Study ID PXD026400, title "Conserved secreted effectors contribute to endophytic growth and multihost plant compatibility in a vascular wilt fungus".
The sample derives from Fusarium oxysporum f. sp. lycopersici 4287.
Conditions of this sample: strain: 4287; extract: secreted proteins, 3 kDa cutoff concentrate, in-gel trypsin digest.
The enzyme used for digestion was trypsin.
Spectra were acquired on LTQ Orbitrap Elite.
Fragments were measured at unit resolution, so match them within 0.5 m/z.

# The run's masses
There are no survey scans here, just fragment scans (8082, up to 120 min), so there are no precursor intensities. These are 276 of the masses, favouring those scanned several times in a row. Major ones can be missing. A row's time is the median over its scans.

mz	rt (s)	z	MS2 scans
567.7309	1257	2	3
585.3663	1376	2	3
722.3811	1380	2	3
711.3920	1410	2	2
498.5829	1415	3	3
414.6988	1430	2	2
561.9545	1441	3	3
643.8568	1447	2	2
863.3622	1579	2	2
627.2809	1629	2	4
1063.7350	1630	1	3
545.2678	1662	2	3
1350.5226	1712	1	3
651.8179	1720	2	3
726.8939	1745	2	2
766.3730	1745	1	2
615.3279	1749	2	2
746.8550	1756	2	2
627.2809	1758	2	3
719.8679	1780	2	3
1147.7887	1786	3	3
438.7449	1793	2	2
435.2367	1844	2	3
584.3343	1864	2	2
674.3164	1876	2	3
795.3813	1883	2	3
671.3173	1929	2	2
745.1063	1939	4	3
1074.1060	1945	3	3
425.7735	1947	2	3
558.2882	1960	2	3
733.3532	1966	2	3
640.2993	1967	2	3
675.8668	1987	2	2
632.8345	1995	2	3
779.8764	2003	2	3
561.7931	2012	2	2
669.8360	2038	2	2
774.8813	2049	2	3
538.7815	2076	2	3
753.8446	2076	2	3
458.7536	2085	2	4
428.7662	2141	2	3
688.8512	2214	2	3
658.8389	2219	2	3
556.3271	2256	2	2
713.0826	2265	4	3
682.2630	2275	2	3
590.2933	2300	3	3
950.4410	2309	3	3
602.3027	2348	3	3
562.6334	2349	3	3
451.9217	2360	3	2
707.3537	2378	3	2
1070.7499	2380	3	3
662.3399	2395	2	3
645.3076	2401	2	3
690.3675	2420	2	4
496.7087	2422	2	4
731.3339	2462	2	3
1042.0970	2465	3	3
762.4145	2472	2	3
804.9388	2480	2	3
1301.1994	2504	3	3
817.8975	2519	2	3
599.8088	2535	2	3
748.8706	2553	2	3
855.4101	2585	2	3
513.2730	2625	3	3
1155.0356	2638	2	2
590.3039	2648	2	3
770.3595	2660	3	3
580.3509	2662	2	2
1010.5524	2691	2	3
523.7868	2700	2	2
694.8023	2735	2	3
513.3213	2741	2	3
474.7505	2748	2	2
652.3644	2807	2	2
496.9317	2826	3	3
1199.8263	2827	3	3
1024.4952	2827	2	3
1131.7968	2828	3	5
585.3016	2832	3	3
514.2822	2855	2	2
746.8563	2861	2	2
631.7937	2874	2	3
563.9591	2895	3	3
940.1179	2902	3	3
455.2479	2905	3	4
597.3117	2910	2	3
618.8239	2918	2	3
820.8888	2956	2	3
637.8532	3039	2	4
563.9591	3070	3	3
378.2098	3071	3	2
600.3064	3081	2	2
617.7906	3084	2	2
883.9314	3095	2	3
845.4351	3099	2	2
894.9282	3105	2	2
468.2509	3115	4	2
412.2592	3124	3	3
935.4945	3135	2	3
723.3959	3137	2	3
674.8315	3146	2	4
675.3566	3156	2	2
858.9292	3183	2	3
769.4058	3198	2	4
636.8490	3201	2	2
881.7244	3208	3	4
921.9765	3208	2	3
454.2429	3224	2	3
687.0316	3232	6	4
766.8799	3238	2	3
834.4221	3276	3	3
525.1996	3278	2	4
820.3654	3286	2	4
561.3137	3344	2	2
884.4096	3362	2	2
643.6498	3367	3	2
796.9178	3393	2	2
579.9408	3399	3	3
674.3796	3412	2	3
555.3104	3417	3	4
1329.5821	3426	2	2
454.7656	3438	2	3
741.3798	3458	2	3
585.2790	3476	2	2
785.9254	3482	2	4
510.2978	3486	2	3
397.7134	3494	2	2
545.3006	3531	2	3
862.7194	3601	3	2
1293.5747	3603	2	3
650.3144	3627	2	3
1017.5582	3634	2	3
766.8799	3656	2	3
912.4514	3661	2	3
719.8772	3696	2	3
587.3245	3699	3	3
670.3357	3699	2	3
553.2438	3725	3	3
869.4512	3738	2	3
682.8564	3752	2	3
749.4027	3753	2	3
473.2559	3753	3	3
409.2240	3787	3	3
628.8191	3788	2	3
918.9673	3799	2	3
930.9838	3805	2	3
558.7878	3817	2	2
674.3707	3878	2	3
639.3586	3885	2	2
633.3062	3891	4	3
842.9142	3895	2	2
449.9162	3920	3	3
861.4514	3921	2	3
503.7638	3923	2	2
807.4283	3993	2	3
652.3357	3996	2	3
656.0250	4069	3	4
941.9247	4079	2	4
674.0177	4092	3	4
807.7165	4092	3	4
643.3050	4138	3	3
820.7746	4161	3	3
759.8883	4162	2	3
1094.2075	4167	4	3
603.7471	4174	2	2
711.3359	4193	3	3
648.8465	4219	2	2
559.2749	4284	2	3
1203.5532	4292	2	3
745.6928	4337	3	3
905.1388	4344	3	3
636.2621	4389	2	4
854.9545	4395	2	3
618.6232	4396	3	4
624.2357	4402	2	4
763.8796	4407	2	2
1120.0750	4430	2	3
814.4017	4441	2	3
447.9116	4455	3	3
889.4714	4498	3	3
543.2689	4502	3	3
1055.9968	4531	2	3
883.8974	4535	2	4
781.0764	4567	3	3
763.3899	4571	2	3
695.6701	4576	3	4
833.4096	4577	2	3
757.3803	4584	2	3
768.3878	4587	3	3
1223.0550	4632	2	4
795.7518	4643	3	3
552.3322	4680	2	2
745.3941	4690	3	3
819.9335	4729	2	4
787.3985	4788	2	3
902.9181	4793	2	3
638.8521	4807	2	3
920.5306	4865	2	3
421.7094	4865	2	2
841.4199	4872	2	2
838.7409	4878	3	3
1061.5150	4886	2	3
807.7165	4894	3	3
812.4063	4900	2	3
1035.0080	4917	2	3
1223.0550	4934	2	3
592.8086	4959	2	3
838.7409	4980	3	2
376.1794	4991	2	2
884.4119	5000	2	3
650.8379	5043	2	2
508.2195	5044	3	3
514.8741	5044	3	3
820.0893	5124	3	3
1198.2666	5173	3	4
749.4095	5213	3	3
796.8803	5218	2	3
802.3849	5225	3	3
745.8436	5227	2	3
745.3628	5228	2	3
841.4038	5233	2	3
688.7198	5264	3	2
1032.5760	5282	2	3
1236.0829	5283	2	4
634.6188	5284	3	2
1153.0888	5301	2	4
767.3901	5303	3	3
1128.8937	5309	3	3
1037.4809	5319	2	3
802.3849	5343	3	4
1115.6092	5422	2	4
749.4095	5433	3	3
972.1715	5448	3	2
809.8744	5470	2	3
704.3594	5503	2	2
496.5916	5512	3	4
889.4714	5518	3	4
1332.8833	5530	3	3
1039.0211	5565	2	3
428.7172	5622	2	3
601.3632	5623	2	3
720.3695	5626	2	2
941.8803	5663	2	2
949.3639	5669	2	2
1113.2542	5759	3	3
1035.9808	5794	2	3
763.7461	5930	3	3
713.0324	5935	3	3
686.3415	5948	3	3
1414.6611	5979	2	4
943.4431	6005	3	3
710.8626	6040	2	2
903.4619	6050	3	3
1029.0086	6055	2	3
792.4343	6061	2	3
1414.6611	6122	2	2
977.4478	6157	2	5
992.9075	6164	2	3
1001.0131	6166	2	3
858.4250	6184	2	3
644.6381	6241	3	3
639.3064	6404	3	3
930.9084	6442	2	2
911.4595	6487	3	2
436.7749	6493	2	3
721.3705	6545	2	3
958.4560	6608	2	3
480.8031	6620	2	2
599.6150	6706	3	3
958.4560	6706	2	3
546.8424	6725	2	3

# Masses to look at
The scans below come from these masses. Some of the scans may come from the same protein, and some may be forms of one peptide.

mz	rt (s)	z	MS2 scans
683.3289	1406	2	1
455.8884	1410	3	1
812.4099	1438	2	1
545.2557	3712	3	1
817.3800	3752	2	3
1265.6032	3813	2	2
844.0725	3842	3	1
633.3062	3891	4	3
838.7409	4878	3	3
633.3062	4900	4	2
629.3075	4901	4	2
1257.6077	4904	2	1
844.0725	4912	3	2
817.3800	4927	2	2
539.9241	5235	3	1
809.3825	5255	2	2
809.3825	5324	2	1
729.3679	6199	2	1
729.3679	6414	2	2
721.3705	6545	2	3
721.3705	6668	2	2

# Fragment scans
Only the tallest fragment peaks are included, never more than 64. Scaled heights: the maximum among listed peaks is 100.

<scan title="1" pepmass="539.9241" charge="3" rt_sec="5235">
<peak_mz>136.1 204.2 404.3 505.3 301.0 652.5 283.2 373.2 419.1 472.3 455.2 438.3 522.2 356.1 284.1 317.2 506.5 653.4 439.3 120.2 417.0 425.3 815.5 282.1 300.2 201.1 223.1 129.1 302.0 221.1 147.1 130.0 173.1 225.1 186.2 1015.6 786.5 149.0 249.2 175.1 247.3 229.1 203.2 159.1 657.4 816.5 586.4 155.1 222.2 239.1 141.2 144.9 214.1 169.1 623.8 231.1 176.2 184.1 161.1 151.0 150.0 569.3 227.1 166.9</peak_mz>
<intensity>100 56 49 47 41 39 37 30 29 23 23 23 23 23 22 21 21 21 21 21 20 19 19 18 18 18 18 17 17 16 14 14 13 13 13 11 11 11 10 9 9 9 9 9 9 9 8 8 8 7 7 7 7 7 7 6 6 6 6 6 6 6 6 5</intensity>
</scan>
Fragment assignments:
m/z 147.1: y1 +K
m/z 204.2: y2 +G
m/z 317.2: y3 +L
m/z 404.3: y4 +S
m/z 505.3: y5 +T
m/z 652.5: y6 +F
m/z 815.5: y7 +Y
m/z 1015.6: y9 +AE
m/z 373.2: b4
m/z 472.3: b5 +V
m/z 186.2: y2-H2O
m/z 455.2: b5-NH3
m/z 586.4: b6-NH3
m/z 231.1: a3
m/z 120.2: immonium F
m/z 136.1: immonium Y
m/z 653.4: y6 13C
m/z 816.5: y7 13C
Assignment: SGNNVMAEYFTSLGK
Chance of being right: 99%
Source protein: Uncharacterized protein (FOXG_17014, A0A0J9WBF3)

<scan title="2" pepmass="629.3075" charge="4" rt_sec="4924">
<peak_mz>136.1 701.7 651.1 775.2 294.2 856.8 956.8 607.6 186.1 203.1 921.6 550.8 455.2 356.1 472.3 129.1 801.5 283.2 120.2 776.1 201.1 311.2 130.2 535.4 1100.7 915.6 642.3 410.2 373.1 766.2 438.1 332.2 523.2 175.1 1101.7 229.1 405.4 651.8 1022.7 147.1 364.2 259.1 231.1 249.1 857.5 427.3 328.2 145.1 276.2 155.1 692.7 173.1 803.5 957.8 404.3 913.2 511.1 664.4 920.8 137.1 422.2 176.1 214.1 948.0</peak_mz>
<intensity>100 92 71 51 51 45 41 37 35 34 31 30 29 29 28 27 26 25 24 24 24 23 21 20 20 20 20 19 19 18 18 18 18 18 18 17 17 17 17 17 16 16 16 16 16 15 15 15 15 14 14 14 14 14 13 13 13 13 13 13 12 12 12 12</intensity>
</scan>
Compared with scan 1, this peptide measures about 896.45 Da heavier. Recurring here: that scan's b4, b5 and y1. Moved by the same mass: that scan's y2 to 1100.7 (y9 here).
Fragment assignments:
m/z 147.1: y1 +K
m/z 294.2: y2 +F
m/z 422.2: y3 +Q
m/z 535.4: y4 +L
m/z 664.4: y5 +E
m/z 801.5: y6 +H
m/z 915.6: y7 +N
m/z 1100.7: y9 +GK
m/z 550.8: y9^2
m/z 651.1: y11^2 +SL
m/z 701.7: y12^2 +T
m/z 775.2: y13^2 +F
m/z 856.8: y14^2 +Y
m/z 956.8: y16^2 +AE
m/z 145.1: b2 +SG
m/z 259.1: b3 +N
m/z 373.1: b4 +N
m/z 472.3: b5 +V
m/z 803.5: b8 +MAE
m/z 857.5: b16^2
m/z 404.3: y3-H2O
m/z 455.2: b5-NH3
m/z 231.1: a3
m/z 607.6: y10^2 or b11^2
m/z 120.2: immonium F
m/z 136.1: immonium Y
m/z 1101.7: y9 13C
Assignment: SGNNVMAEYFTSLGKNHELQFK
Chance of being right: 99%
Source protein: Uncharacterized protein (FOXG_17014, A0A0J9WBF3)

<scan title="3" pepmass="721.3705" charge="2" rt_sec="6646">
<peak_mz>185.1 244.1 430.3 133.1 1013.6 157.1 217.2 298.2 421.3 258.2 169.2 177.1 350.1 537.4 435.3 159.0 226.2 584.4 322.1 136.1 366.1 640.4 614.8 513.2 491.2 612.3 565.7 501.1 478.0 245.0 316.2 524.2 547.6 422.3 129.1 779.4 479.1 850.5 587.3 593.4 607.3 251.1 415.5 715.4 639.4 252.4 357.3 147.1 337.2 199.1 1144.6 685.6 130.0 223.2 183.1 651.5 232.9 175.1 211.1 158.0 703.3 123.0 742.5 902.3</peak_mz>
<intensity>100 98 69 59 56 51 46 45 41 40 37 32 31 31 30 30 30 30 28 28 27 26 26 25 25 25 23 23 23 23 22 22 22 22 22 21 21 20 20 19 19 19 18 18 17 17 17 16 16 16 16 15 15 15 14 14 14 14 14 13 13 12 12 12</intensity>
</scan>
Fragment assignments:
m/z 147.1: y1 +K
m/z 244.1: y2 +P
m/z 430.3: y3 +W
m/z 593.4: y4 +Y
m/z 779.4: y5 +W
m/z 850.5: y6 +A
m/z 1013.6: y7 +Y
m/z 1144.6: y8 +M
m/z 185.1: b2 +LA
m/z 298.2: b3 +I
m/z 129.1: y1-H2O
m/z 226.2: y2-H2O
m/z 157.1: a2
m/z 136.1: immonium Y
m/z 159.0: immonium W
Assignment: LAIMYAWYWPK
Chance of being right: 99%
Source protein: Uncharacterized protein (FOXG_17014, A0A0J9WBF3)

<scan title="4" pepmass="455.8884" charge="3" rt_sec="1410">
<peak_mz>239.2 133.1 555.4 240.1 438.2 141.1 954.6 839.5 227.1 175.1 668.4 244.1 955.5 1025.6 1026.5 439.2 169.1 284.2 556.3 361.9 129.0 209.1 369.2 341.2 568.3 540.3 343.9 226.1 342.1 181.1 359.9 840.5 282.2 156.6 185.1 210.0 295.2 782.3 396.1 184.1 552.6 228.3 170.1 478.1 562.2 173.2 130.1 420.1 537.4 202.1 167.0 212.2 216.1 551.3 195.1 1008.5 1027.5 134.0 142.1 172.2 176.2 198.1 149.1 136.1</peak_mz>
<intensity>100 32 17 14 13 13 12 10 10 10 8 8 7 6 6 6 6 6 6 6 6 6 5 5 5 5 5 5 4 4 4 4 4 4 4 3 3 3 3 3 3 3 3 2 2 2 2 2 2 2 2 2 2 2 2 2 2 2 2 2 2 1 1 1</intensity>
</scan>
Fragment assignments:
m/z 175.1: y1 +R
m/z 369.2: y3 +GH
m/z 555.4: y5 +VS
m/z 668.4: y6 +L
m/z 782.3: y7 +N
m/z 839.5: y8 +G
m/z 954.6: y9 +D
m/z 1025.6: y10 +A
m/z 244.1: b2 +DQ
m/z 341.2: b3 +P
m/z 295.2: y2-NH3
m/z 438.2: y4-H2O
m/z 226.1: b2-H2O
m/z 227.1: b2-NH3
m/z 556.3: y5 13C
m/z 840.5: y8 13C
m/z 955.5: y9 13C
Assignment: DQPADGNLVSGHR
Chance of being right: 99%
Source protein: Uncharacterized protein (FOXG_17014, A0A0J9WBF3)

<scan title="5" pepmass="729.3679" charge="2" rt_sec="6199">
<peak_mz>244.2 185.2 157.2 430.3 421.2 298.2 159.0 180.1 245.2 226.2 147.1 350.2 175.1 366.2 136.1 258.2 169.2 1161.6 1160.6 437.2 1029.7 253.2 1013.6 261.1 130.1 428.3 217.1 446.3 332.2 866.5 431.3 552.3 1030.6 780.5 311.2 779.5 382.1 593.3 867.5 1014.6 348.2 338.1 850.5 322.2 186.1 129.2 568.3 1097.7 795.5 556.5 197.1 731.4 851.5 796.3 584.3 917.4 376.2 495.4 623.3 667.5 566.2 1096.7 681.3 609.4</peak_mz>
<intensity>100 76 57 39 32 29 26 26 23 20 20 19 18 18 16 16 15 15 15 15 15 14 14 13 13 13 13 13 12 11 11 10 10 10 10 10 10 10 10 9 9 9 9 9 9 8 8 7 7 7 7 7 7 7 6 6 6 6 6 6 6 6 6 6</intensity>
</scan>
Against scan 3, the neutral mass is about 15.99 Da heavier. The peaks in common include scan 3's b3, y1, y2, y3, y4, y5, y6 and y7. Shifted by that mass: scan 3's y8 to 1160.6.
Fragment assignments:
m/z 147.1: y1 +K
m/z 244.2: y2 +P
m/z 430.3: y3 +W
m/z 593.3: y4 +Y
m/z 779.5: y5 +W
m/z 850.5: y6 +A
m/z 1013.6: y7 +Y
m/z 1160.6: y8 +M[+15.9949]
m/z 185.2: b2 +LA
m/z 298.2: b3 +I
m/z 129.2: y1-H2O
m/z 130.1: y1-NH3
m/z 226.2: y2-H2O
m/z 157.2: a2
m/z 136.1: immonium Y
m/z 159.0: immonium W
m/z 431.3: y3 13C
m/z 1014.6: y7 13C
Assignment: LAIM[+15.9949]YAWYWPK
Chance of being right: 90%
Competing matches: LAIMYAWYW[+15.9949]PK (5%)
Source protein: Uncharacterized protein (FOXG_17014, A0A0J9WBF3)

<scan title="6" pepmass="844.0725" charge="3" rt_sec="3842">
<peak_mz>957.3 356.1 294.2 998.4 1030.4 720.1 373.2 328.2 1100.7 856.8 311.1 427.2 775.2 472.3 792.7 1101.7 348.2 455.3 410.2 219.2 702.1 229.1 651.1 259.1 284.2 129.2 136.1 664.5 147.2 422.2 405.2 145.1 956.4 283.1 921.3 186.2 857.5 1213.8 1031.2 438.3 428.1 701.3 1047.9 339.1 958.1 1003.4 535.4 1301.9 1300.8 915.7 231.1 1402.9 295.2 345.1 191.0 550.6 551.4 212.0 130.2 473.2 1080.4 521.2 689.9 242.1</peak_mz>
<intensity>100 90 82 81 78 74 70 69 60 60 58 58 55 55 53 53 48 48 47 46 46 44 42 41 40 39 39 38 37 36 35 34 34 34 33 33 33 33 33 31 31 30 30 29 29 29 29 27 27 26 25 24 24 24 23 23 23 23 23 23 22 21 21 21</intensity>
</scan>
Against scan 2, the neutral mass is about 15.99 Da heavier. The peaks in common include that scan's y5, y7, y9, y11^2, y12^2, y13^2, y14^2 and y16^2.
Fragment assignments:
m/z 147.2: y1 +K
m/z 294.2: y2 +F
m/z 422.2: y3 +Q
m/z 212.0: y3^2
m/z 535.4: y4 +L
m/z 664.5: y5 +E
m/z 915.7: y7 +NH
m/z 1100.7: y9 +GK
m/z 1213.8: y10 +L
m/z 1300.8: y11 +S
m/z 651.1: y11^2
m/z 701.3: y12^2 +T
m/z 775.2: y13^2 +F
m/z 856.8: y14^2 +Y
m/z 921.3: y15^2 +E
m/z 956.4: y16^2 +A
m/z 1030.4: y17^2 +M[+15.9949]
m/z 720.1: y18^3 +V
m/z 145.1: b2 +SG
m/z 259.1: b3 +N
m/z 373.2: b4 +N
m/z 472.3: b5 +V
m/z 998.4: b18^2
m/z 129.2: y1-H2O
m/z 242.1: b3-NH3
m/z 356.1: b4-NH3
m/z 455.3: b5-NH3
m/z 231.1: a3
m/z 345.1: a4
m/z 136.1: immonium Y
m/z 473.2: b5 13C
m/z 1101.7: y9 13C
m/z 1301.9: y11 13C
Assignment: SGNNVM[+15.9949]AEYFTSLGKNHELQFK
Chance of being right: 99%
Source protein: Uncharacterized protein (FOXG_17014, A0A0J9WBF3)

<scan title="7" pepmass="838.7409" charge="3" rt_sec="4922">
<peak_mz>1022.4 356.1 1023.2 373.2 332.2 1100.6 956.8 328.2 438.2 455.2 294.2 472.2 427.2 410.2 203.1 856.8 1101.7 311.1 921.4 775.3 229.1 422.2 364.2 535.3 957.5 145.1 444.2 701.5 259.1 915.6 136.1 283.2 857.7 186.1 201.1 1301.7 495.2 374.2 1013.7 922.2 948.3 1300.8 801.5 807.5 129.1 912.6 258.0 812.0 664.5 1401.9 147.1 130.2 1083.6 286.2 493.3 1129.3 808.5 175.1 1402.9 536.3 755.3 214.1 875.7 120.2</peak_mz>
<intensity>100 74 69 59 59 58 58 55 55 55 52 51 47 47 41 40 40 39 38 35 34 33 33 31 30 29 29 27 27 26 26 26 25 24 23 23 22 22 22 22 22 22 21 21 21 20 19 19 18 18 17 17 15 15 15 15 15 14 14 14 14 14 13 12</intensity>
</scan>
Same neutral mass as scan 2, at another charge and at about the same time. Shared peaks include scan 2's y4, y5, y6, y7, y9, y12^2, y14^2 and y16^2.
Fragment assignments:
m/z 147.1: y1 +K
m/z 294.2: y2 +F
m/z 422.2: y3 +Q
m/z 535.3: y4 +L
m/z 664.5: y5 +E
m/z 801.5: y6 +H
m/z 915.6: y7 +N
m/z 1100.6: y9 +GK
m/z 1300.8: y11 +SL
m/z 1401.9: y12 +T
m/z 701.5: y12^2
m/z 856.8: y14^2 +YF
m/z 921.4: y15^2 +E
m/z 956.8: y16^2 +A
m/z 1022.4: y17^2 +M
m/z 145.1: b2 +SG
m/z 259.1: b3 +N
m/z 373.2: b4 +N
m/z 472.2: b5 +V
m/z 129.1: y1-H2O
m/z 1083.6: y9-NH3
m/z 356.1: b4-NH3
m/z 455.2: b5-NH3
m/z 444.2: a5
m/z 775.3: y13^2 or a8
m/z 120.2: immonium F
m/z 136.1: immonium Y
m/z 536.3: y4 13C
m/z 1101.7: y9 13C
m/z 1402.9: y12 13C
Assignment: SGNNVMAEYFTSLGKNHELQFK
Chance of being right: 99%
Source protein: Uncharacterized protein (FOXG_17014, A0A0J9WBF3)

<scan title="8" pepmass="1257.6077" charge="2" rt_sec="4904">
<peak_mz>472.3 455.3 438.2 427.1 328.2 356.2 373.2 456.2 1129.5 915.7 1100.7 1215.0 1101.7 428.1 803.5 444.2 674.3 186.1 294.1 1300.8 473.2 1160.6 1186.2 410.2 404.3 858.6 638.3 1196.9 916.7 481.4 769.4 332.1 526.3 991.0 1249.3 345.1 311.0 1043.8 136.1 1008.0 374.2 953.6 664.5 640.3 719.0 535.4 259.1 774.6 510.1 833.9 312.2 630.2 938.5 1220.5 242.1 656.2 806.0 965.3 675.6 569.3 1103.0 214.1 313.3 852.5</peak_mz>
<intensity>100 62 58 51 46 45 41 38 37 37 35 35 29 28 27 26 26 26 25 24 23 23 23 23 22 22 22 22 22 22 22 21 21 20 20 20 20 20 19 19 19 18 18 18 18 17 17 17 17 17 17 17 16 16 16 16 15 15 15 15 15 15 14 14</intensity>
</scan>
Same neutral mass as scan 7, at another charge and at about the same time. Shared peaks include scan 7's b4, b5, y2, y4, y5, y7, y9 and y11.
Fragment assignments:
m/z 294.1: y2 +FK
m/z 535.4: y4 +LQ
m/z 664.5: y5 +E
m/z 915.7: y7 +NH
m/z 1043.8: y8 +K
m/z 1100.7: y9 +G
m/z 1300.8: y11 +SL
m/z 259.1: b3 +SGN
m/z 373.2: b4 +N
m/z 472.3: b5 +V
m/z 674.3: b7 +MA
m/z 803.5: b8 +E
m/z 404.3: y3-H2O
m/z 242.1: b3-NH3
m/z 356.2: b4-NH3
m/z 455.3: b5-NH3
m/z 656.2: b7-H2O
m/z 444.2: a5
m/z 938.5: a9
m/z 136.1: immonium Y
m/z 473.2: b5 13C
m/z 916.7: y7 13C
m/z 1101.7: y9 13C
Assignment: SGNNVMAEYFTSLGKNHELQFK
Chance of being right: 99%
Source protein: Uncharacterized protein (FOXG_17014, A0A0J9WBF3)

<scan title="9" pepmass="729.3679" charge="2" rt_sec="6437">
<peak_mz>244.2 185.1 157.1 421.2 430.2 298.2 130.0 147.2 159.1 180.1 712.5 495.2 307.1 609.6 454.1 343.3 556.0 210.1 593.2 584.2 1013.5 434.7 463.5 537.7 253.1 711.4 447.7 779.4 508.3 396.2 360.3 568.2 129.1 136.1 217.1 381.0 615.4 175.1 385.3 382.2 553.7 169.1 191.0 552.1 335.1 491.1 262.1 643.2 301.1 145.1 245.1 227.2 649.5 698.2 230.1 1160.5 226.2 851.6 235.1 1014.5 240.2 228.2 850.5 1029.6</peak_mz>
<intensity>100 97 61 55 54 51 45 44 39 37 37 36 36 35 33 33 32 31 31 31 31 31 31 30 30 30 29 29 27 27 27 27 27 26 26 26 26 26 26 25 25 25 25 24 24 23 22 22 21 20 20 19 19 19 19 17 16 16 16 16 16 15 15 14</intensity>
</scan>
The same precursor as scan 5, but 4 min later. Shared peaks include scan 5's y1, y2, y3, y4, y5, y6, y7 and y8.
Fragment assignments:
m/z 147.2: y1 +K
m/z 244.2: y2 +P
m/z 430.2: y3 +W
m/z 593.2: y4 +Y
m/z 779.4: y5 +W
m/z 850.5: y6 +A
m/z 1013.5: y7 +Y
m/z 1160.5: y8 +M[+15.9949]
m/z 185.1: b2 +LA
m/z 298.2: b3 +I
m/z 129.1: y1-H2O
m/z 226.2: y2-H2O
m/z 227.2: y2-NH3
m/z 157.1: a2
m/z 136.1: immonium Y
m/z 159.1: immonium W
m/z 1014.5: y7 13C
Assignment: LAIM[+15.9949]YAWYWPK
Chance of being right: 99%
Source protein: Uncharacterized protein (FOXG_17014, A0A0J9WBF3)

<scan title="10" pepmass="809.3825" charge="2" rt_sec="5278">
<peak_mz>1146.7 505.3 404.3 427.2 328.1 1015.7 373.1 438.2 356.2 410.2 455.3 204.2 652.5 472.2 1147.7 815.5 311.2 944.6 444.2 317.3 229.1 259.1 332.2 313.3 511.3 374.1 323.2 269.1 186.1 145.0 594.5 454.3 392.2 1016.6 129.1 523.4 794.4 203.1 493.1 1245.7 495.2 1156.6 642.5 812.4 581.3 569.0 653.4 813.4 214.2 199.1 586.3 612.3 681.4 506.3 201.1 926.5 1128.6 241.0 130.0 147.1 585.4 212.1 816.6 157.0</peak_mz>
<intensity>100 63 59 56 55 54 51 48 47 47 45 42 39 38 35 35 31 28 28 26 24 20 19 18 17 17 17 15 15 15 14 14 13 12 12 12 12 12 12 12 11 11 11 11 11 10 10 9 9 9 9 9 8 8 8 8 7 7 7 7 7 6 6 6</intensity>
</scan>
Same neutral mass as scan 1, in a different charge state. Recurring here: that scan's y1, y2, y3, y4, y5, y6, y7 and y9.
Fragment assignments:
m/z 147.1: y1 +K
m/z 204.2: y2 +G
m/z 317.3: y3 +L
m/z 404.3: y4 +S
m/z 505.3: y5 +T
m/z 652.5: y6 +F
m/z 815.5: y7 +Y
m/z 944.6: y8 +E
m/z 1015.7: y9 +A
m/z 1146.7: y10 +M
m/z 1245.7: y11 +V
m/z 145.0: b2 +SG
m/z 259.1: b3 +N
m/z 373.1: b4 +N
m/z 472.2: b5 +V
m/z 129.1: y1-H2O
m/z 186.1: y2-H2O
m/z 926.5: y8-H2O
m/z 1128.6: y10-H2O
m/z 356.2: b4-NH3
m/z 454.3: b5-H2O
m/z 455.3: b5-NH3
m/z 585.4: b6-H2O
m/z 586.3: b6-NH3
m/z 444.2: a5
m/z 374.1: b4 13C
m/z 506.3: y5 13C
m/z 653.4: y6 13C
m/z 816.6: y7 13C
m/z 1016.6: y9 13C
m/z 1147.7: y10 13C
Assignment: SGNNVMAEYFTSLGK
Chance of being right: 99%
Source protein: Uncharacterized protein (FOXG_17014, A0A0J9WBF3)

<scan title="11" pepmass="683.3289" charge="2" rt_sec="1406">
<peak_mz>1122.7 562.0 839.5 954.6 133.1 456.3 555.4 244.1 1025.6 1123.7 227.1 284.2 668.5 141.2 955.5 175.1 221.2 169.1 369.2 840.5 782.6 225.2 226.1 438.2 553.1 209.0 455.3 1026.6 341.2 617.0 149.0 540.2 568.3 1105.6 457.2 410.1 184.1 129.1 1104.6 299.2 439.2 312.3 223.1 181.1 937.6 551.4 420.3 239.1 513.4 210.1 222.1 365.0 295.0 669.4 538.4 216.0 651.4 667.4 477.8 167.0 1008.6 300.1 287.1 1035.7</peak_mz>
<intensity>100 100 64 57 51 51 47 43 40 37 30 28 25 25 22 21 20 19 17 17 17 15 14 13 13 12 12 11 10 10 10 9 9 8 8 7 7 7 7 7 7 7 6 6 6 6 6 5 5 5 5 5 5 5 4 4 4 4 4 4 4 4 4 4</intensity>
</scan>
Same neutral mass as scan 4, at another charge and at about the same time. Recurring here: scan 4's y1, y3, y5, y6, y7, y8, y9 and y10.
Fragment assignments:
m/z 175.1: y1 +R
m/z 312.3: y2 +H
m/z 369.2: y3 +G
m/z 456.3: y4 +S
m/z 555.4: y5 +V
m/z 668.5: y6 +L
m/z 782.6: y7 +N
m/z 839.5: y8 +G
m/z 420.3: y8^2
m/z 954.6: y9 +D
m/z 477.8: y9^2
m/z 1025.6: y10 +A
m/z 513.4: y10^2
m/z 1122.7: y11 +P
m/z 562.0: y11^2
m/z 244.1: b2 +DQ
m/z 341.2: b3 +P
m/z 538.4: y5-NH3
m/z 651.4: y6-NH3
m/z 937.6: y9-NH3
m/z 1008.6: y10-NH3
m/z 1104.6: y11-H2O
m/z 1105.6: y11-NH3
m/z 553.1: y11-H2O^2
m/z 617.0: y12-H2O^2
m/z 227.1: b2-NH3
m/z 216.0: a2
m/z 457.2: y4 13C
m/z 669.4: y6 13C
m/z 840.5: y8 13C
m/z 955.5: y9 13C
m/z 1026.6: y10 13C
m/z 1123.7: y11 13C
Assignment: DQPADGNLVSGHR
Chance of being right: 99%
Source protein: Uncharacterized protein (FOXG_17014, A0A0J9WBF3)

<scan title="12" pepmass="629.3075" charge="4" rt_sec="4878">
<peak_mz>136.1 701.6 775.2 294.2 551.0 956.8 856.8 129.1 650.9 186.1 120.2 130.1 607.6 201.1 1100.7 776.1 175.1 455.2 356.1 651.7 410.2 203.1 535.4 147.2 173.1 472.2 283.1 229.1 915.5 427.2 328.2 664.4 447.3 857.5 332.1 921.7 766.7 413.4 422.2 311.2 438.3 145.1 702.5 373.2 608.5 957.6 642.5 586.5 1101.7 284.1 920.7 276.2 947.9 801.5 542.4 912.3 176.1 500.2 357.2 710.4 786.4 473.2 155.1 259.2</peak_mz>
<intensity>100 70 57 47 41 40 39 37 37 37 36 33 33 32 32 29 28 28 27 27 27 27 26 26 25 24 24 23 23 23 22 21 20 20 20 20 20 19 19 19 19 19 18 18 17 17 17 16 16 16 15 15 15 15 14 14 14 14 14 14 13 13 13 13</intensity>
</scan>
Same precursor as scan 2. Shared peaks include scan 2's y7, y9, y9^2, y11^2, y12^2, y13^2, y14^2 and y16^2.
Fragment assignments:
m/z 147.2: y1 +K
m/z 294.2: y2 +F
m/z 422.2: y3 +Q
m/z 535.4: y4 +L
m/z 664.4: y5 +E
m/z 801.5: y6 +H
m/z 915.5: y7 +N
m/z 1100.7: y9 +GK
m/z 551.0: y9^2
m/z 650.9: y11^2 +SL
m/z 701.6: y12^2 +T
m/z 775.2: y13^2 +F
m/z 856.8: y14^2 +Y
m/z 956.8: y16^2 +AE
m/z 145.1: b2 +SG
m/z 259.2: b3 +N
m/z 373.2: b4 +N
m/z 472.2: b5 +V
m/z 857.5: b16^2
m/z 129.1: y1-H2O
m/z 276.2: y2-H2O
m/z 356.1: b4-NH3
m/z 455.2: b5-NH3
m/z 786.4: b8-NH3
m/z 607.6: y10^2 or b11^2
m/z 120.2: immonium F
m/z 136.1: immonium Y
m/z 1101.7: y9 13C
Assignment: SGNNVMAEYFTSLGKNHELQFK
Chance of being right: 99%
Source protein: Uncharacterized protein (FOXG_17014, A0A0J9WBF3)

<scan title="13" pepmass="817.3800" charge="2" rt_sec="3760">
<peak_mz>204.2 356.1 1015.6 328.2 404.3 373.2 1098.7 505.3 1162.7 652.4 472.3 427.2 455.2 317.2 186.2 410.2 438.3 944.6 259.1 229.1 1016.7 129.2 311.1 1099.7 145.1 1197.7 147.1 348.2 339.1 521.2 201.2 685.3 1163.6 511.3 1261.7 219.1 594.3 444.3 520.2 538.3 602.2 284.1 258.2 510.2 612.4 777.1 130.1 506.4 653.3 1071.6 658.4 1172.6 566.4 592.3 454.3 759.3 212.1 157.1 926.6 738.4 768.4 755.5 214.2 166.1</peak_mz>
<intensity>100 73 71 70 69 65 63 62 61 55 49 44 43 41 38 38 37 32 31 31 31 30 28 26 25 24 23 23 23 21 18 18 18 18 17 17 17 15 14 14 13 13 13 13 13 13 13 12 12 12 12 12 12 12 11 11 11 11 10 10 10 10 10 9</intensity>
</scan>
Relative to scan 1, the neutral mass is about 15.99 Da heavier. Shared peaks include scan 1's b5, y1, y2, y3, y4, y5, y6 and y9.
Fragment assignments:
m/z 147.1: y1 +K
m/z 204.2: y2 +G
m/z 317.2: y3 +L
m/z 404.3: y4 +S
m/z 505.3: y5 +T
m/z 652.4: y6 +F
m/z 944.6: y8 +EY
m/z 1015.6: y9 +A
m/z 1162.7: y10 +M[+15.9949]
m/z 1261.7: y11 +V
m/z 145.1: b2 +SG
m/z 259.1: b3 +N
m/z 373.2: b4 +N
m/z 472.3: b5 +V
m/z 129.2: y1-H2O
m/z 186.2: y2-H2O
m/z 356.1: b4-NH3
m/z 454.3: b5-H2O
m/z 455.2: b5-NH3
m/z 602.2: b6-NH3
m/z 444.3: a5
m/z 506.4: y5 13C
m/z 653.3: y6 13C
m/z 1016.7: y9 13C
m/z 1163.6: y10 13C
Assignment: SGNNVM[+15.9949]AEYFTSLGK
Chance of being right: 99%
Source protein: Uncharacterized protein (FOXG_17014, A0A0J9WBF3)

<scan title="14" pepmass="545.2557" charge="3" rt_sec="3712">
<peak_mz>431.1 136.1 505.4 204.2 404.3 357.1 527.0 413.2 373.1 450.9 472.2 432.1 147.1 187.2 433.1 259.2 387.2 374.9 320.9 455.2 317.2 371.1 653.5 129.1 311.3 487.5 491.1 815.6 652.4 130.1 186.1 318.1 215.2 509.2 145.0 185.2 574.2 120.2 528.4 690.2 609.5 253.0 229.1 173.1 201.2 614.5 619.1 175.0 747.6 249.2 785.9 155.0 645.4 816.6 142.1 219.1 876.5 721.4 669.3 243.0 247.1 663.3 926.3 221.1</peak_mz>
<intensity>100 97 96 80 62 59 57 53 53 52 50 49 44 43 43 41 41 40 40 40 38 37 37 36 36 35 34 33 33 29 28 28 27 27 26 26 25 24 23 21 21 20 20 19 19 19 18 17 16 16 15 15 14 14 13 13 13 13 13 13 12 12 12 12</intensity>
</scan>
The same neutral mass as scan 13, in a different charge state. Recurring here: that scan's b4, b5, y1, y2, y3, y4, y5 and y6.
Fragment assignments:
m/z 147.1: y1 +K
m/z 204.2: y2 +G
m/z 317.2: y3 +L
m/z 404.3: y4 +S
m/z 505.4: y5 +T
m/z 652.4: y6 +F
m/z 815.6: y7 +Y
m/z 145.0: b2 +SG
m/z 259.2: b3 +N
m/z 373.1: b4 +N
m/z 472.2: b5 +V
m/z 619.1: b6 +M[+15.9949]
m/z 690.2: b7 +A
m/z 129.1: y1-H2O
m/z 120.2: immonium F
m/z 136.1: immonium Y
m/z 816.6: y7 13C
Assignment: SGNNVM[+15.9949]AEYFTSLGK
Chance of being right: 99%
Source protein: Uncharacterized protein (FOXG_17014, A0A0J9WBF3)

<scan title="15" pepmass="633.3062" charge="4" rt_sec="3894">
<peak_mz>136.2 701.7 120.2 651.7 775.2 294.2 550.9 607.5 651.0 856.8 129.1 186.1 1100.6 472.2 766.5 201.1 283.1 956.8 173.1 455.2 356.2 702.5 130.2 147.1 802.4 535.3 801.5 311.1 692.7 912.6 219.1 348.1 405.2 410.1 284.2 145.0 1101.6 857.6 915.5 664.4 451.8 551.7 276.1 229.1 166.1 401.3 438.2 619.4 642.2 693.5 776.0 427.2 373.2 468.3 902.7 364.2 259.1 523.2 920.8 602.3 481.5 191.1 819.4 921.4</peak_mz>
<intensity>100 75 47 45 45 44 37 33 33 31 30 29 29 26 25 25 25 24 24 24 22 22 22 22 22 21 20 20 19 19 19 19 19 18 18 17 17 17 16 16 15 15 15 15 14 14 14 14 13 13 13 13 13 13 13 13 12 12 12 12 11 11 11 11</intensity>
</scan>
Same neutral mass as scan 6, in a different charge state. Shared peaks include scan 6's y7, y9, y11^2, y12^2, y13^2, y14^2, y15^2 and y16^2.
Fragment assignments:
m/z 147.1: y1 +K
m/z 294.2: y2 +F
m/z 535.3: y4 +LQ
m/z 664.4: y5 +E
m/z 801.5: y6 +H
m/z 915.5: y7 +N
m/z 1100.6: y9 +GK
m/z 550.9: y9^2
m/z 651.0: y11^2 +SL
m/z 701.7: y12^2 +T
m/z 775.2: y13^2 +F
m/z 856.8: y14^2 +Y
m/z 920.8: y15^2 +E
m/z 956.8: y16^2 +A
m/z 145.0: b2 +SG
m/z 259.1: b3 +N
m/z 373.2: b4 +N
m/z 472.2: b5 +V
m/z 619.4: b6 +M[+15.9949]
m/z 819.4: b8 +AE
m/z 129.1: y1-H2O
m/z 276.1: y2-H2O
m/z 405.2: y3-NH3
m/z 356.2: b4-NH3
m/z 455.2: b5-NH3
m/z 602.3: b6-NH3
m/z 802.4: b8-NH3
m/z 120.2: immonium F
m/z 136.2: immonium Y
m/z 1101.6: y9 13C
Assignment: SGNNVM[+15.9949]AEYFTSLGKNHELQFK
Chance of being right: 99%
Source protein: Uncharacterized protein (FOXG_17014, A0A0J9WBF3)

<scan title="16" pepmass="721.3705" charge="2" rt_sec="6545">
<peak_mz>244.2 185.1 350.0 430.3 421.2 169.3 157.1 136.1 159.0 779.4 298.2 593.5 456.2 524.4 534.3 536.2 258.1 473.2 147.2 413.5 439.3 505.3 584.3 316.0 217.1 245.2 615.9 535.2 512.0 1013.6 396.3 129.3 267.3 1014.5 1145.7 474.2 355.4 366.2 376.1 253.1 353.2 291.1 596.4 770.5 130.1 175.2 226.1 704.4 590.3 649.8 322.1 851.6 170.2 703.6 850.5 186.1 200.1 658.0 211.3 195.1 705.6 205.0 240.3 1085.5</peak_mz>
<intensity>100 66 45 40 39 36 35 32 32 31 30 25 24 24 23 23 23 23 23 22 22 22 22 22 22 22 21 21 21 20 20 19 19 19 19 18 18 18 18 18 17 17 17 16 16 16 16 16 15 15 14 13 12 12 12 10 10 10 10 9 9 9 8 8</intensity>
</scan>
The same precursor as scan 3, but 2 min earlier. Recurring here: scan 3's b2, b3, y1, y2, y3, y5, y6 and y7.
Fragment assignments:
m/z 147.2: y1 +K
m/z 244.2: y2 +P
m/z 430.3: y3 +W
m/z 779.4: y5 +WY
m/z 850.5: y6 +A
m/z 1013.6: y7 +Y
m/z 185.1: b2 +LA
m/z 298.2: b3 +I
m/z 226.1: y2-H2O
m/z 157.1: a2
m/z 136.1: immonium Y
m/z 159.0: immonium W
Assignment: LAIMYAWYWPK
Chance of being right: 99%
Source protein: Uncharacterized protein (FOXG_17014, A0A0J9WBF3)

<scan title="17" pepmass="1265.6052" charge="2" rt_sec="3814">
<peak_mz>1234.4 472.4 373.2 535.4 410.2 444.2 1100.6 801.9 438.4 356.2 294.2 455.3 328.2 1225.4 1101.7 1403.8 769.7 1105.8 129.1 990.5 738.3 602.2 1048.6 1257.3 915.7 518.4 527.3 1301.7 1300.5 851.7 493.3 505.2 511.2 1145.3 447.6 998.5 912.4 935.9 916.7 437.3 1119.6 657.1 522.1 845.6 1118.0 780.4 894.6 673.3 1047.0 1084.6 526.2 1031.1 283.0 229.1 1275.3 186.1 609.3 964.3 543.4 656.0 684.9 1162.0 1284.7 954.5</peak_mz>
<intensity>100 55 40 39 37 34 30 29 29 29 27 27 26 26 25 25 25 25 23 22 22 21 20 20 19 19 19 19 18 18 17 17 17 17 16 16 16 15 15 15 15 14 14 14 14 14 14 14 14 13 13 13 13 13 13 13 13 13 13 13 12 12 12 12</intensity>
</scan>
The same neutral mass as scan 15, at another charge. Shared peaks include scan 15's b4, b5, y2, y4, y7 and y9.
Fragment assignments:
m/z 294.2: y2 +FK
m/z 535.4: y4 +LQ
m/z 915.7: y7 +NHE
m/z 1100.6: y9 +GK
m/z 373.2: b4
m/z 472.4: b5 +V
m/z 129.1: y1-H2O
m/z 518.4: y4-NH3
m/z 356.2: b4-NH3
m/z 455.3: b5-NH3
m/z 602.2: b6-NH3
m/z 673.3: b7-NH3
m/z 444.2: a5
m/z 954.5: a9
m/z 1300.5: b12-NH3 or y11
m/z 1101.7: y9 13C
Assignment: SGNNVM[+15.9949]AEYFTSLGKNHELQFK
Chance of being right: 90%
Source protein: Uncharacterized protein (FOXG_17014, A0A0J9WBF3)

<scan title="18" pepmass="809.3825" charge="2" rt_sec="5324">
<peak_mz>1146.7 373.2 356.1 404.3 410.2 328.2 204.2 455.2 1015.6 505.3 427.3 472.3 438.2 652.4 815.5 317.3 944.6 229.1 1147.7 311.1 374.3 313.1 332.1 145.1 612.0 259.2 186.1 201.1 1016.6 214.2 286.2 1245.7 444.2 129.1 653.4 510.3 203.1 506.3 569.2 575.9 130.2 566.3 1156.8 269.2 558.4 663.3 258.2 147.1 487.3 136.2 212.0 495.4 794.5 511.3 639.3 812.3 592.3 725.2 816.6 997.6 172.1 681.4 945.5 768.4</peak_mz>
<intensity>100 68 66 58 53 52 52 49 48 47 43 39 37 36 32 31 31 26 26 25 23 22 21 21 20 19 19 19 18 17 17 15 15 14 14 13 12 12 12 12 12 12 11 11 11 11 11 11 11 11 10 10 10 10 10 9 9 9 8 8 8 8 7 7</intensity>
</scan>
The same precursor as scan 10. Recurring here: that scan's y4, y5, y6, y7, y8, y9, y10 and y11.
Fragment assignments:
m/z 147.1: y1 +K
m/z 204.2: y2 +G
m/z 317.3: y3 +L
m/z 404.3: y4 +S
m/z 505.3: y5 +T
m/z 652.4: y6 +F
m/z 815.5: y7 +Y
m/z 944.6: y8 +E
m/z 1015.6: y9 +A
m/z 1146.7: y10 +M
m/z 1245.7: y11 +V
m/z 145.1: b2 +SG
m/z 259.2: b3 +N
m/z 373.2: b4 +N
m/z 472.3: b5 +V
m/z 129.1: y1-H2O
m/z 186.1: y2-H2O
m/z 487.3: y5-H2O
m/z 997.6: y9-H2O
m/z 356.1: b4-NH3
m/z 455.2: b5-NH3
m/z 444.2: a5
m/z 136.2: immonium Y
m/z 374.3: b4 13C
m/z 506.3: y5 13C
m/z 653.4: y6 13C
m/z 816.6: y7 13C
m/z 945.5: y8 13C
m/z 1016.6: y9 13C
m/z 1147.7: y10 13C
Assignment: SGNNVMAEYFTSLGK
Chance of being right: 99%
Source protein: Uncharacterized protein (FOXG_17014, A0A0J9WBF3)

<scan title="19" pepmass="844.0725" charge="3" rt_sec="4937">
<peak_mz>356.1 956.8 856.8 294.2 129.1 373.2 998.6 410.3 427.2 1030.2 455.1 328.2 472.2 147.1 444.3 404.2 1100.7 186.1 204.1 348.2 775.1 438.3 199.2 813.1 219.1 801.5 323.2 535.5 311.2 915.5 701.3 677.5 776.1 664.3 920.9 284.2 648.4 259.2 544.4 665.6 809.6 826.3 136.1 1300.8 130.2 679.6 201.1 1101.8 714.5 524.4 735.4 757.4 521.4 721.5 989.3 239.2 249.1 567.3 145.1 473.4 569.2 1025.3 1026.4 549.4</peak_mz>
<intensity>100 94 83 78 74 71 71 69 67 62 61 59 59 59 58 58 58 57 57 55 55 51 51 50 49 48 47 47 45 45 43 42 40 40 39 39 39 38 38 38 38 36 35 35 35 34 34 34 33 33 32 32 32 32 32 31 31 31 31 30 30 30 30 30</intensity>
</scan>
Same precursor as scan 6, but 18 min later. Recurring here: scan 6's y7, y9, y11, y12^2, y13^2, y15^2, y16^2 and y17^2.
Fragment assignments:
m/z 147.1: y1 +K
m/z 294.2: y2 +F
m/z 535.5: y4 +LQ
m/z 664.3: y5 +E
m/z 801.5: y6 +H
m/z 915.5: y7 +N
m/z 1100.7: y9 +GK
m/z 1300.8: y11 +SL
m/z 701.3: y12^2 +T
m/z 775.1: y13^2 +F
m/z 920.9: y15^2 +EY
m/z 956.8: y16^2 +A
m/z 1030.2: y17^2 +M[+15.9949]
m/z 145.1: b2 +SG
m/z 259.2: b3 +N
m/z 373.2: b4 +N
m/z 472.2: b5 +V
m/z 998.6: b18^2
m/z 129.1: y1-H2O
m/z 136.1: immonium Y
m/z 1101.8: y9 13C
Assignment: SGNNVM[+15.9949]AEYFTSLGKNHELQFK
Chance of being right: 99%
Source protein: Uncharacterized protein (FOXG_17014, A0A0J9WBF3)

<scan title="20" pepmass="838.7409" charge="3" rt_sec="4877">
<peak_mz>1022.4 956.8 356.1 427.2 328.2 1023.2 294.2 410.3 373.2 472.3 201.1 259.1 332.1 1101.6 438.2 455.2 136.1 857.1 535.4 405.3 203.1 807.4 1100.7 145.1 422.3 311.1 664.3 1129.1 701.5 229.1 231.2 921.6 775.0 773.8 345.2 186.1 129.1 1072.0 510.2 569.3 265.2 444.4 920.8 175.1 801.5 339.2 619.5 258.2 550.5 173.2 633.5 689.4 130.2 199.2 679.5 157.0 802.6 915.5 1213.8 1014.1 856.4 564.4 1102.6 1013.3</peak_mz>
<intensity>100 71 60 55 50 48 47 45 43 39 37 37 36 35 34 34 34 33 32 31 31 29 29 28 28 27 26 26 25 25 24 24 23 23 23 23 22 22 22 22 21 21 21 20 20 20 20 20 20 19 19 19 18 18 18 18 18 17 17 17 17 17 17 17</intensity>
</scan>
Same precursor as scan 7. Recurring here: that scan's y5, y6, y7, y9, y12^2, y14^2, y16^2 and y17^2.
Fragment assignments:
m/z 294.2: y2 +FK
m/z 422.3: y3 +Q
m/z 535.4: y4 +L
m/z 664.3: y5 +E
m/z 801.5: y6 +H
m/z 915.5: y7 +N
m/z 1100.7: y9 +GK
m/z 1213.8: y10 +L
m/z 701.5: y12^2 +TS
m/z 775.0: y13^2 +F
m/z 856.4: y14^2 +Y
m/z 956.8: y16^2 +AE
m/z 1022.4: y17^2 +M
m/z 1072.0: y18^2 +V
m/z 145.1: b2 +SG
m/z 259.1: b3 +N
m/z 373.2: b4 +N
m/z 472.3: b5 +V
m/z 129.1: y1-H2O
m/z 405.3: y3-NH3
m/z 455.2: b5-NH3
m/z 231.2: a3
m/z 345.2: a4
m/z 136.1: immonium Y
Assignment: SGNNVMAEYFTSLGKNHELQFK
Chance of being right: 99%
Source protein: Uncharacterized protein (FOXG_17014, A0A0J9WBF3)

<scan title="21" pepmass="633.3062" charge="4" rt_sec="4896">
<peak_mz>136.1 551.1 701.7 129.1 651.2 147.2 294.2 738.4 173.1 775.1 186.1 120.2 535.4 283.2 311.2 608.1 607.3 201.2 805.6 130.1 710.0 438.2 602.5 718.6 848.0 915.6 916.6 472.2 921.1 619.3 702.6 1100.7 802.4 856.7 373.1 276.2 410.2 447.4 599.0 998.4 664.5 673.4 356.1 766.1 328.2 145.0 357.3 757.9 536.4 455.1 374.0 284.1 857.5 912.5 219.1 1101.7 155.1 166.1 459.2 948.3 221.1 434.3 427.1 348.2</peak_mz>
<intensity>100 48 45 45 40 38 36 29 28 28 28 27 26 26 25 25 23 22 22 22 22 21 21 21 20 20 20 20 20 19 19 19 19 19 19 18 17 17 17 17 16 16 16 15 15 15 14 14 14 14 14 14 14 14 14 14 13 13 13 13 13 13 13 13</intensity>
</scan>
Same precursor as scan 15, but 17 min later. Recurring here: scan 15's y5, y7, y9, y9^2, y11^2, y12^2, y13^2 and y15^2.
Fragment assignments:
m/z 147.2: y1 +K
m/z 294.2: y2 +F
m/z 535.4: y4 +LQ
m/z 664.5: y5 +E
m/z 915.6: y7 +NH
m/z 1100.7: y9 +GK
m/z 551.1: y9^2
m/z 651.2: y11^2 +SL
m/z 701.7: y12^2 +T
m/z 775.1: y13^2 +F
m/z 921.1: y15^2 +EY
m/z 145.0: b2 +SG
m/z 373.1: b4 +NN
m/z 472.2: b5 +V
m/z 619.3: b6 +M[+15.9949]
m/z 998.4: b18^2
m/z 129.1: y1-H2O
m/z 276.2: y2-H2O
m/z 356.1: b4-NH3
m/z 455.1: b5-NH3
m/z 673.4: b7-NH3
m/z 802.4: b8-NH3
m/z 856.7: y14^2 or b16-H2O^2
m/z 120.2: immonium F
m/z 136.1: immonium Y
m/z 1101.7: y9 13C
Assignment: SGNNVM[+15.9949]AEYFTSLGKNHELQFK
Chance of being right: 99%
Source protein: Uncharacterized protein (FOXG_17014, A0A0J9WBF3)

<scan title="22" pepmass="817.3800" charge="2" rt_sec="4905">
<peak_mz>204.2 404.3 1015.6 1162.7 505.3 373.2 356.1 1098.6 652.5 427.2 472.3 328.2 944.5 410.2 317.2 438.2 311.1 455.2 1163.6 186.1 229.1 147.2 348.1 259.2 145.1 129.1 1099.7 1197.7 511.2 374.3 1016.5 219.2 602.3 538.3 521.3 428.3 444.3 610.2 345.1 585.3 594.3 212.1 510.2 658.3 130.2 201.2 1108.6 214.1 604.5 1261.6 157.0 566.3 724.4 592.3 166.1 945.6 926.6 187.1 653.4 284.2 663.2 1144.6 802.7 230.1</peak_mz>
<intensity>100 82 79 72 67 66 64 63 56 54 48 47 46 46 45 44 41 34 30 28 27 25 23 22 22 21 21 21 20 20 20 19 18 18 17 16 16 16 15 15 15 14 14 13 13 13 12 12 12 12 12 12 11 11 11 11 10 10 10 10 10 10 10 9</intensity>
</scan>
Same precursor as scan 13, but 19 min later. Recurring here: scan 13's y3, y4, y5, y6, y8, y9, y10 and y11.
Fragment assignments:
m/z 147.2: y1 +K
m/z 204.2: y2 +G
m/z 317.2: y3 +L
m/z 404.3: y4 +S
m/z 505.3: y5 +T
m/z 652.5: y6 +F
m/z 944.5: y8 +EY
m/z 1015.6: y9 +A
m/z 1162.7: y10 +M[+15.9949]
m/z 1261.6: y11 +V
m/z 145.1: b2 +SG
m/z 259.2: b3 +N
m/z 373.2: b4 +N
m/z 472.3: b5 +V
m/z 129.1: y1-H2O
m/z 186.1: y2-H2O
m/z 356.1: b4-NH3
m/z 455.2: b5-NH3
m/z 602.3: b6-NH3
m/z 345.1: a4
m/z 444.3: a5
m/z 374.3: b4 13C
m/z 653.4: y6 13C
m/z 945.6: y8 13C
m/z 1016.5: y9 13C
m/z 1163.6: y10 13C
Assignment: SGNNVM[+15.9949]AEYFTSLGK
Chance of being right: 99%
Source protein: Uncharacterized protein (FOXG_17014, A0A0J9WBF3)

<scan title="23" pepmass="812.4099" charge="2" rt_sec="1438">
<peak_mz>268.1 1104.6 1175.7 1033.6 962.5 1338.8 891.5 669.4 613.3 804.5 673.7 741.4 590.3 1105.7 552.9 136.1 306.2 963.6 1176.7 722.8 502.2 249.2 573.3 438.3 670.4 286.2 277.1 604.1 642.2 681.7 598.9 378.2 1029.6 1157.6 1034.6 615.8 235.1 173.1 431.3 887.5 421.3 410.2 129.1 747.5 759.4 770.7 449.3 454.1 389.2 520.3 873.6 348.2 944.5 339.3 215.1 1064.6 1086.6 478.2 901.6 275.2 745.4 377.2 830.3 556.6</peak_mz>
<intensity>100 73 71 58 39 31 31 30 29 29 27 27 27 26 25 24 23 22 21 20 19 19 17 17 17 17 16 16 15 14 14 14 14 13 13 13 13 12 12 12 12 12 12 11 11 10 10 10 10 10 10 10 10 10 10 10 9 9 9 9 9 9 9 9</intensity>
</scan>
Fragment assignments:
m/z 275.2: y2 +KK
m/z 438.3: y3 +Y
m/z 747.5: y6 +HGD
m/z 804.5: y7 +G
m/z 891.5: y8 +S
m/z 962.5: y9 +A
m/z 1033.6: y10 +A
m/z 1104.6: y11 +A
m/z 552.9: y11^2
m/z 1175.7: y12 +A
m/z 1338.8: y13 +Y
m/z 173.1: b2 +AT
m/z 286.2: b3 +L
m/z 449.3: b4 +Y
m/z 520.3: b5 +A
m/z 944.5: y9-H2O
m/z 1086.6: y11-H2O
m/z 1157.6: y12-H2O
m/z 268.1: b3-H2O
m/z 431.3: b4-H2O
m/z 573.3: b6-H2O
m/z 421.3: a4 or y3-NH3
m/z 136.1: immonium Y
m/z 963.6: y9 13C
m/z 1034.6: y10 13C
m/z 1105.7: y11 13C
m/z 1176.7: y12 13C
Assignment: ATLYAAAASGHGDYKK
Chance of being right: 99%
Source protein: Uncharacterized protein (FOXG_17014, A0A0J9WBF3)

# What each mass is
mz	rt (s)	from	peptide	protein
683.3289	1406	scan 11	DQPADGNLVSGHR	Uncharacterized protein (A0A0J9WBF3)
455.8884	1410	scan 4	DQPADGNLVSGHR	Uncharacterized protein (A0A0J9WBF3)
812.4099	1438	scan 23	ATLYAAAASGHGDYKK	Uncharacterized protein (A0A0J9WBF3)
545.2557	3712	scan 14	SGNNVM[+15.9949]AEYFTSLGK	Uncharacterized protein (A0A0J9WBF3)
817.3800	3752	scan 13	SGNNVM[+15.9949]AEYFTSLGK	Uncharacterized protein (A0A0J9WBF3)
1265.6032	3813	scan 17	SGNNVM[+15.9949]AEYFTSLGKNHELQFK	Uncharacterized protein (A0A0J9WBF3)
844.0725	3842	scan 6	SGNNVM[+15.9949]AEYFTSLGKNHELQFK	Uncharacterized protein (A0A0J9WBF3)
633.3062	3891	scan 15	SGNNVM[+15.9949]AEYFTSLGKNHELQFK	Uncharacterized protein (A0A0J9WBF3)
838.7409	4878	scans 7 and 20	SGNNVMAEYFTSLGKNHELQFK	Uncharacterized protein (A0A0J9WBF3)
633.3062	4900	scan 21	SGNNVM[+15.9949]AEYFTSLGKNHELQFK	Uncharacterized protein (A0A0J9WBF3)
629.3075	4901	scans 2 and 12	SGNNVMAEYFTSLGKNHELQFK	Uncharacterized protein (A0A0J9WBF3)
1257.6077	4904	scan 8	SGNNVMAEYFTSLGKNHELQFK	Uncharacterized protein (A0A0J9WBF3)
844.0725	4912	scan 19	SGNNVM[+15.9949]AEYFTSLGKNHELQFK	Uncharacterized protein (A0A0J9WBF3)
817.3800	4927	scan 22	SGNNVM[+15.9949]AEYFTSLGK	Uncharacterized protein (A0A0J9WBF3)
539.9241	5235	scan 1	SGNNVMAEYFTSLGK	Uncharacterized protein (A0A0J9WBF3)
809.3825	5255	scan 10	SGNNVMAEYFTSLGK	Uncharacterized protein (A0A0J9WBF3)
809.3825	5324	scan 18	SGNNVMAEYFTSLGK	Uncharacterized protein (A0A0J9WBF3)
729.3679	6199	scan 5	LAIM[+15.9949]YAWYWPK (site uncertain)	Uncharacterized protein (A0A0J9WBF3)
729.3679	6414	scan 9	LAIM[+15.9949]YAWYWPK	Uncharacterized protein (A0A0J9WBF3)
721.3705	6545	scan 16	LAIMYAWYWPK	Uncharacterized protein (A0A0J9WBF3)
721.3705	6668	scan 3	LAIMYAWYWPK	Uncharacterized protein (A0A0J9WBF3)

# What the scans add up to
- Scans 1, 2, 3, 4, 5, 6, 7, 8, 9, 10, 11, 12, 13, 14, 15, 16, 17, 18, 19, 20, 21, 22 and 23: 5 peptides of Uncharacterized protein (FOXG_17014, A0A0J9WBF3). These scans cover residues 113-136, 154-169 and 176-197 of its 253 residues.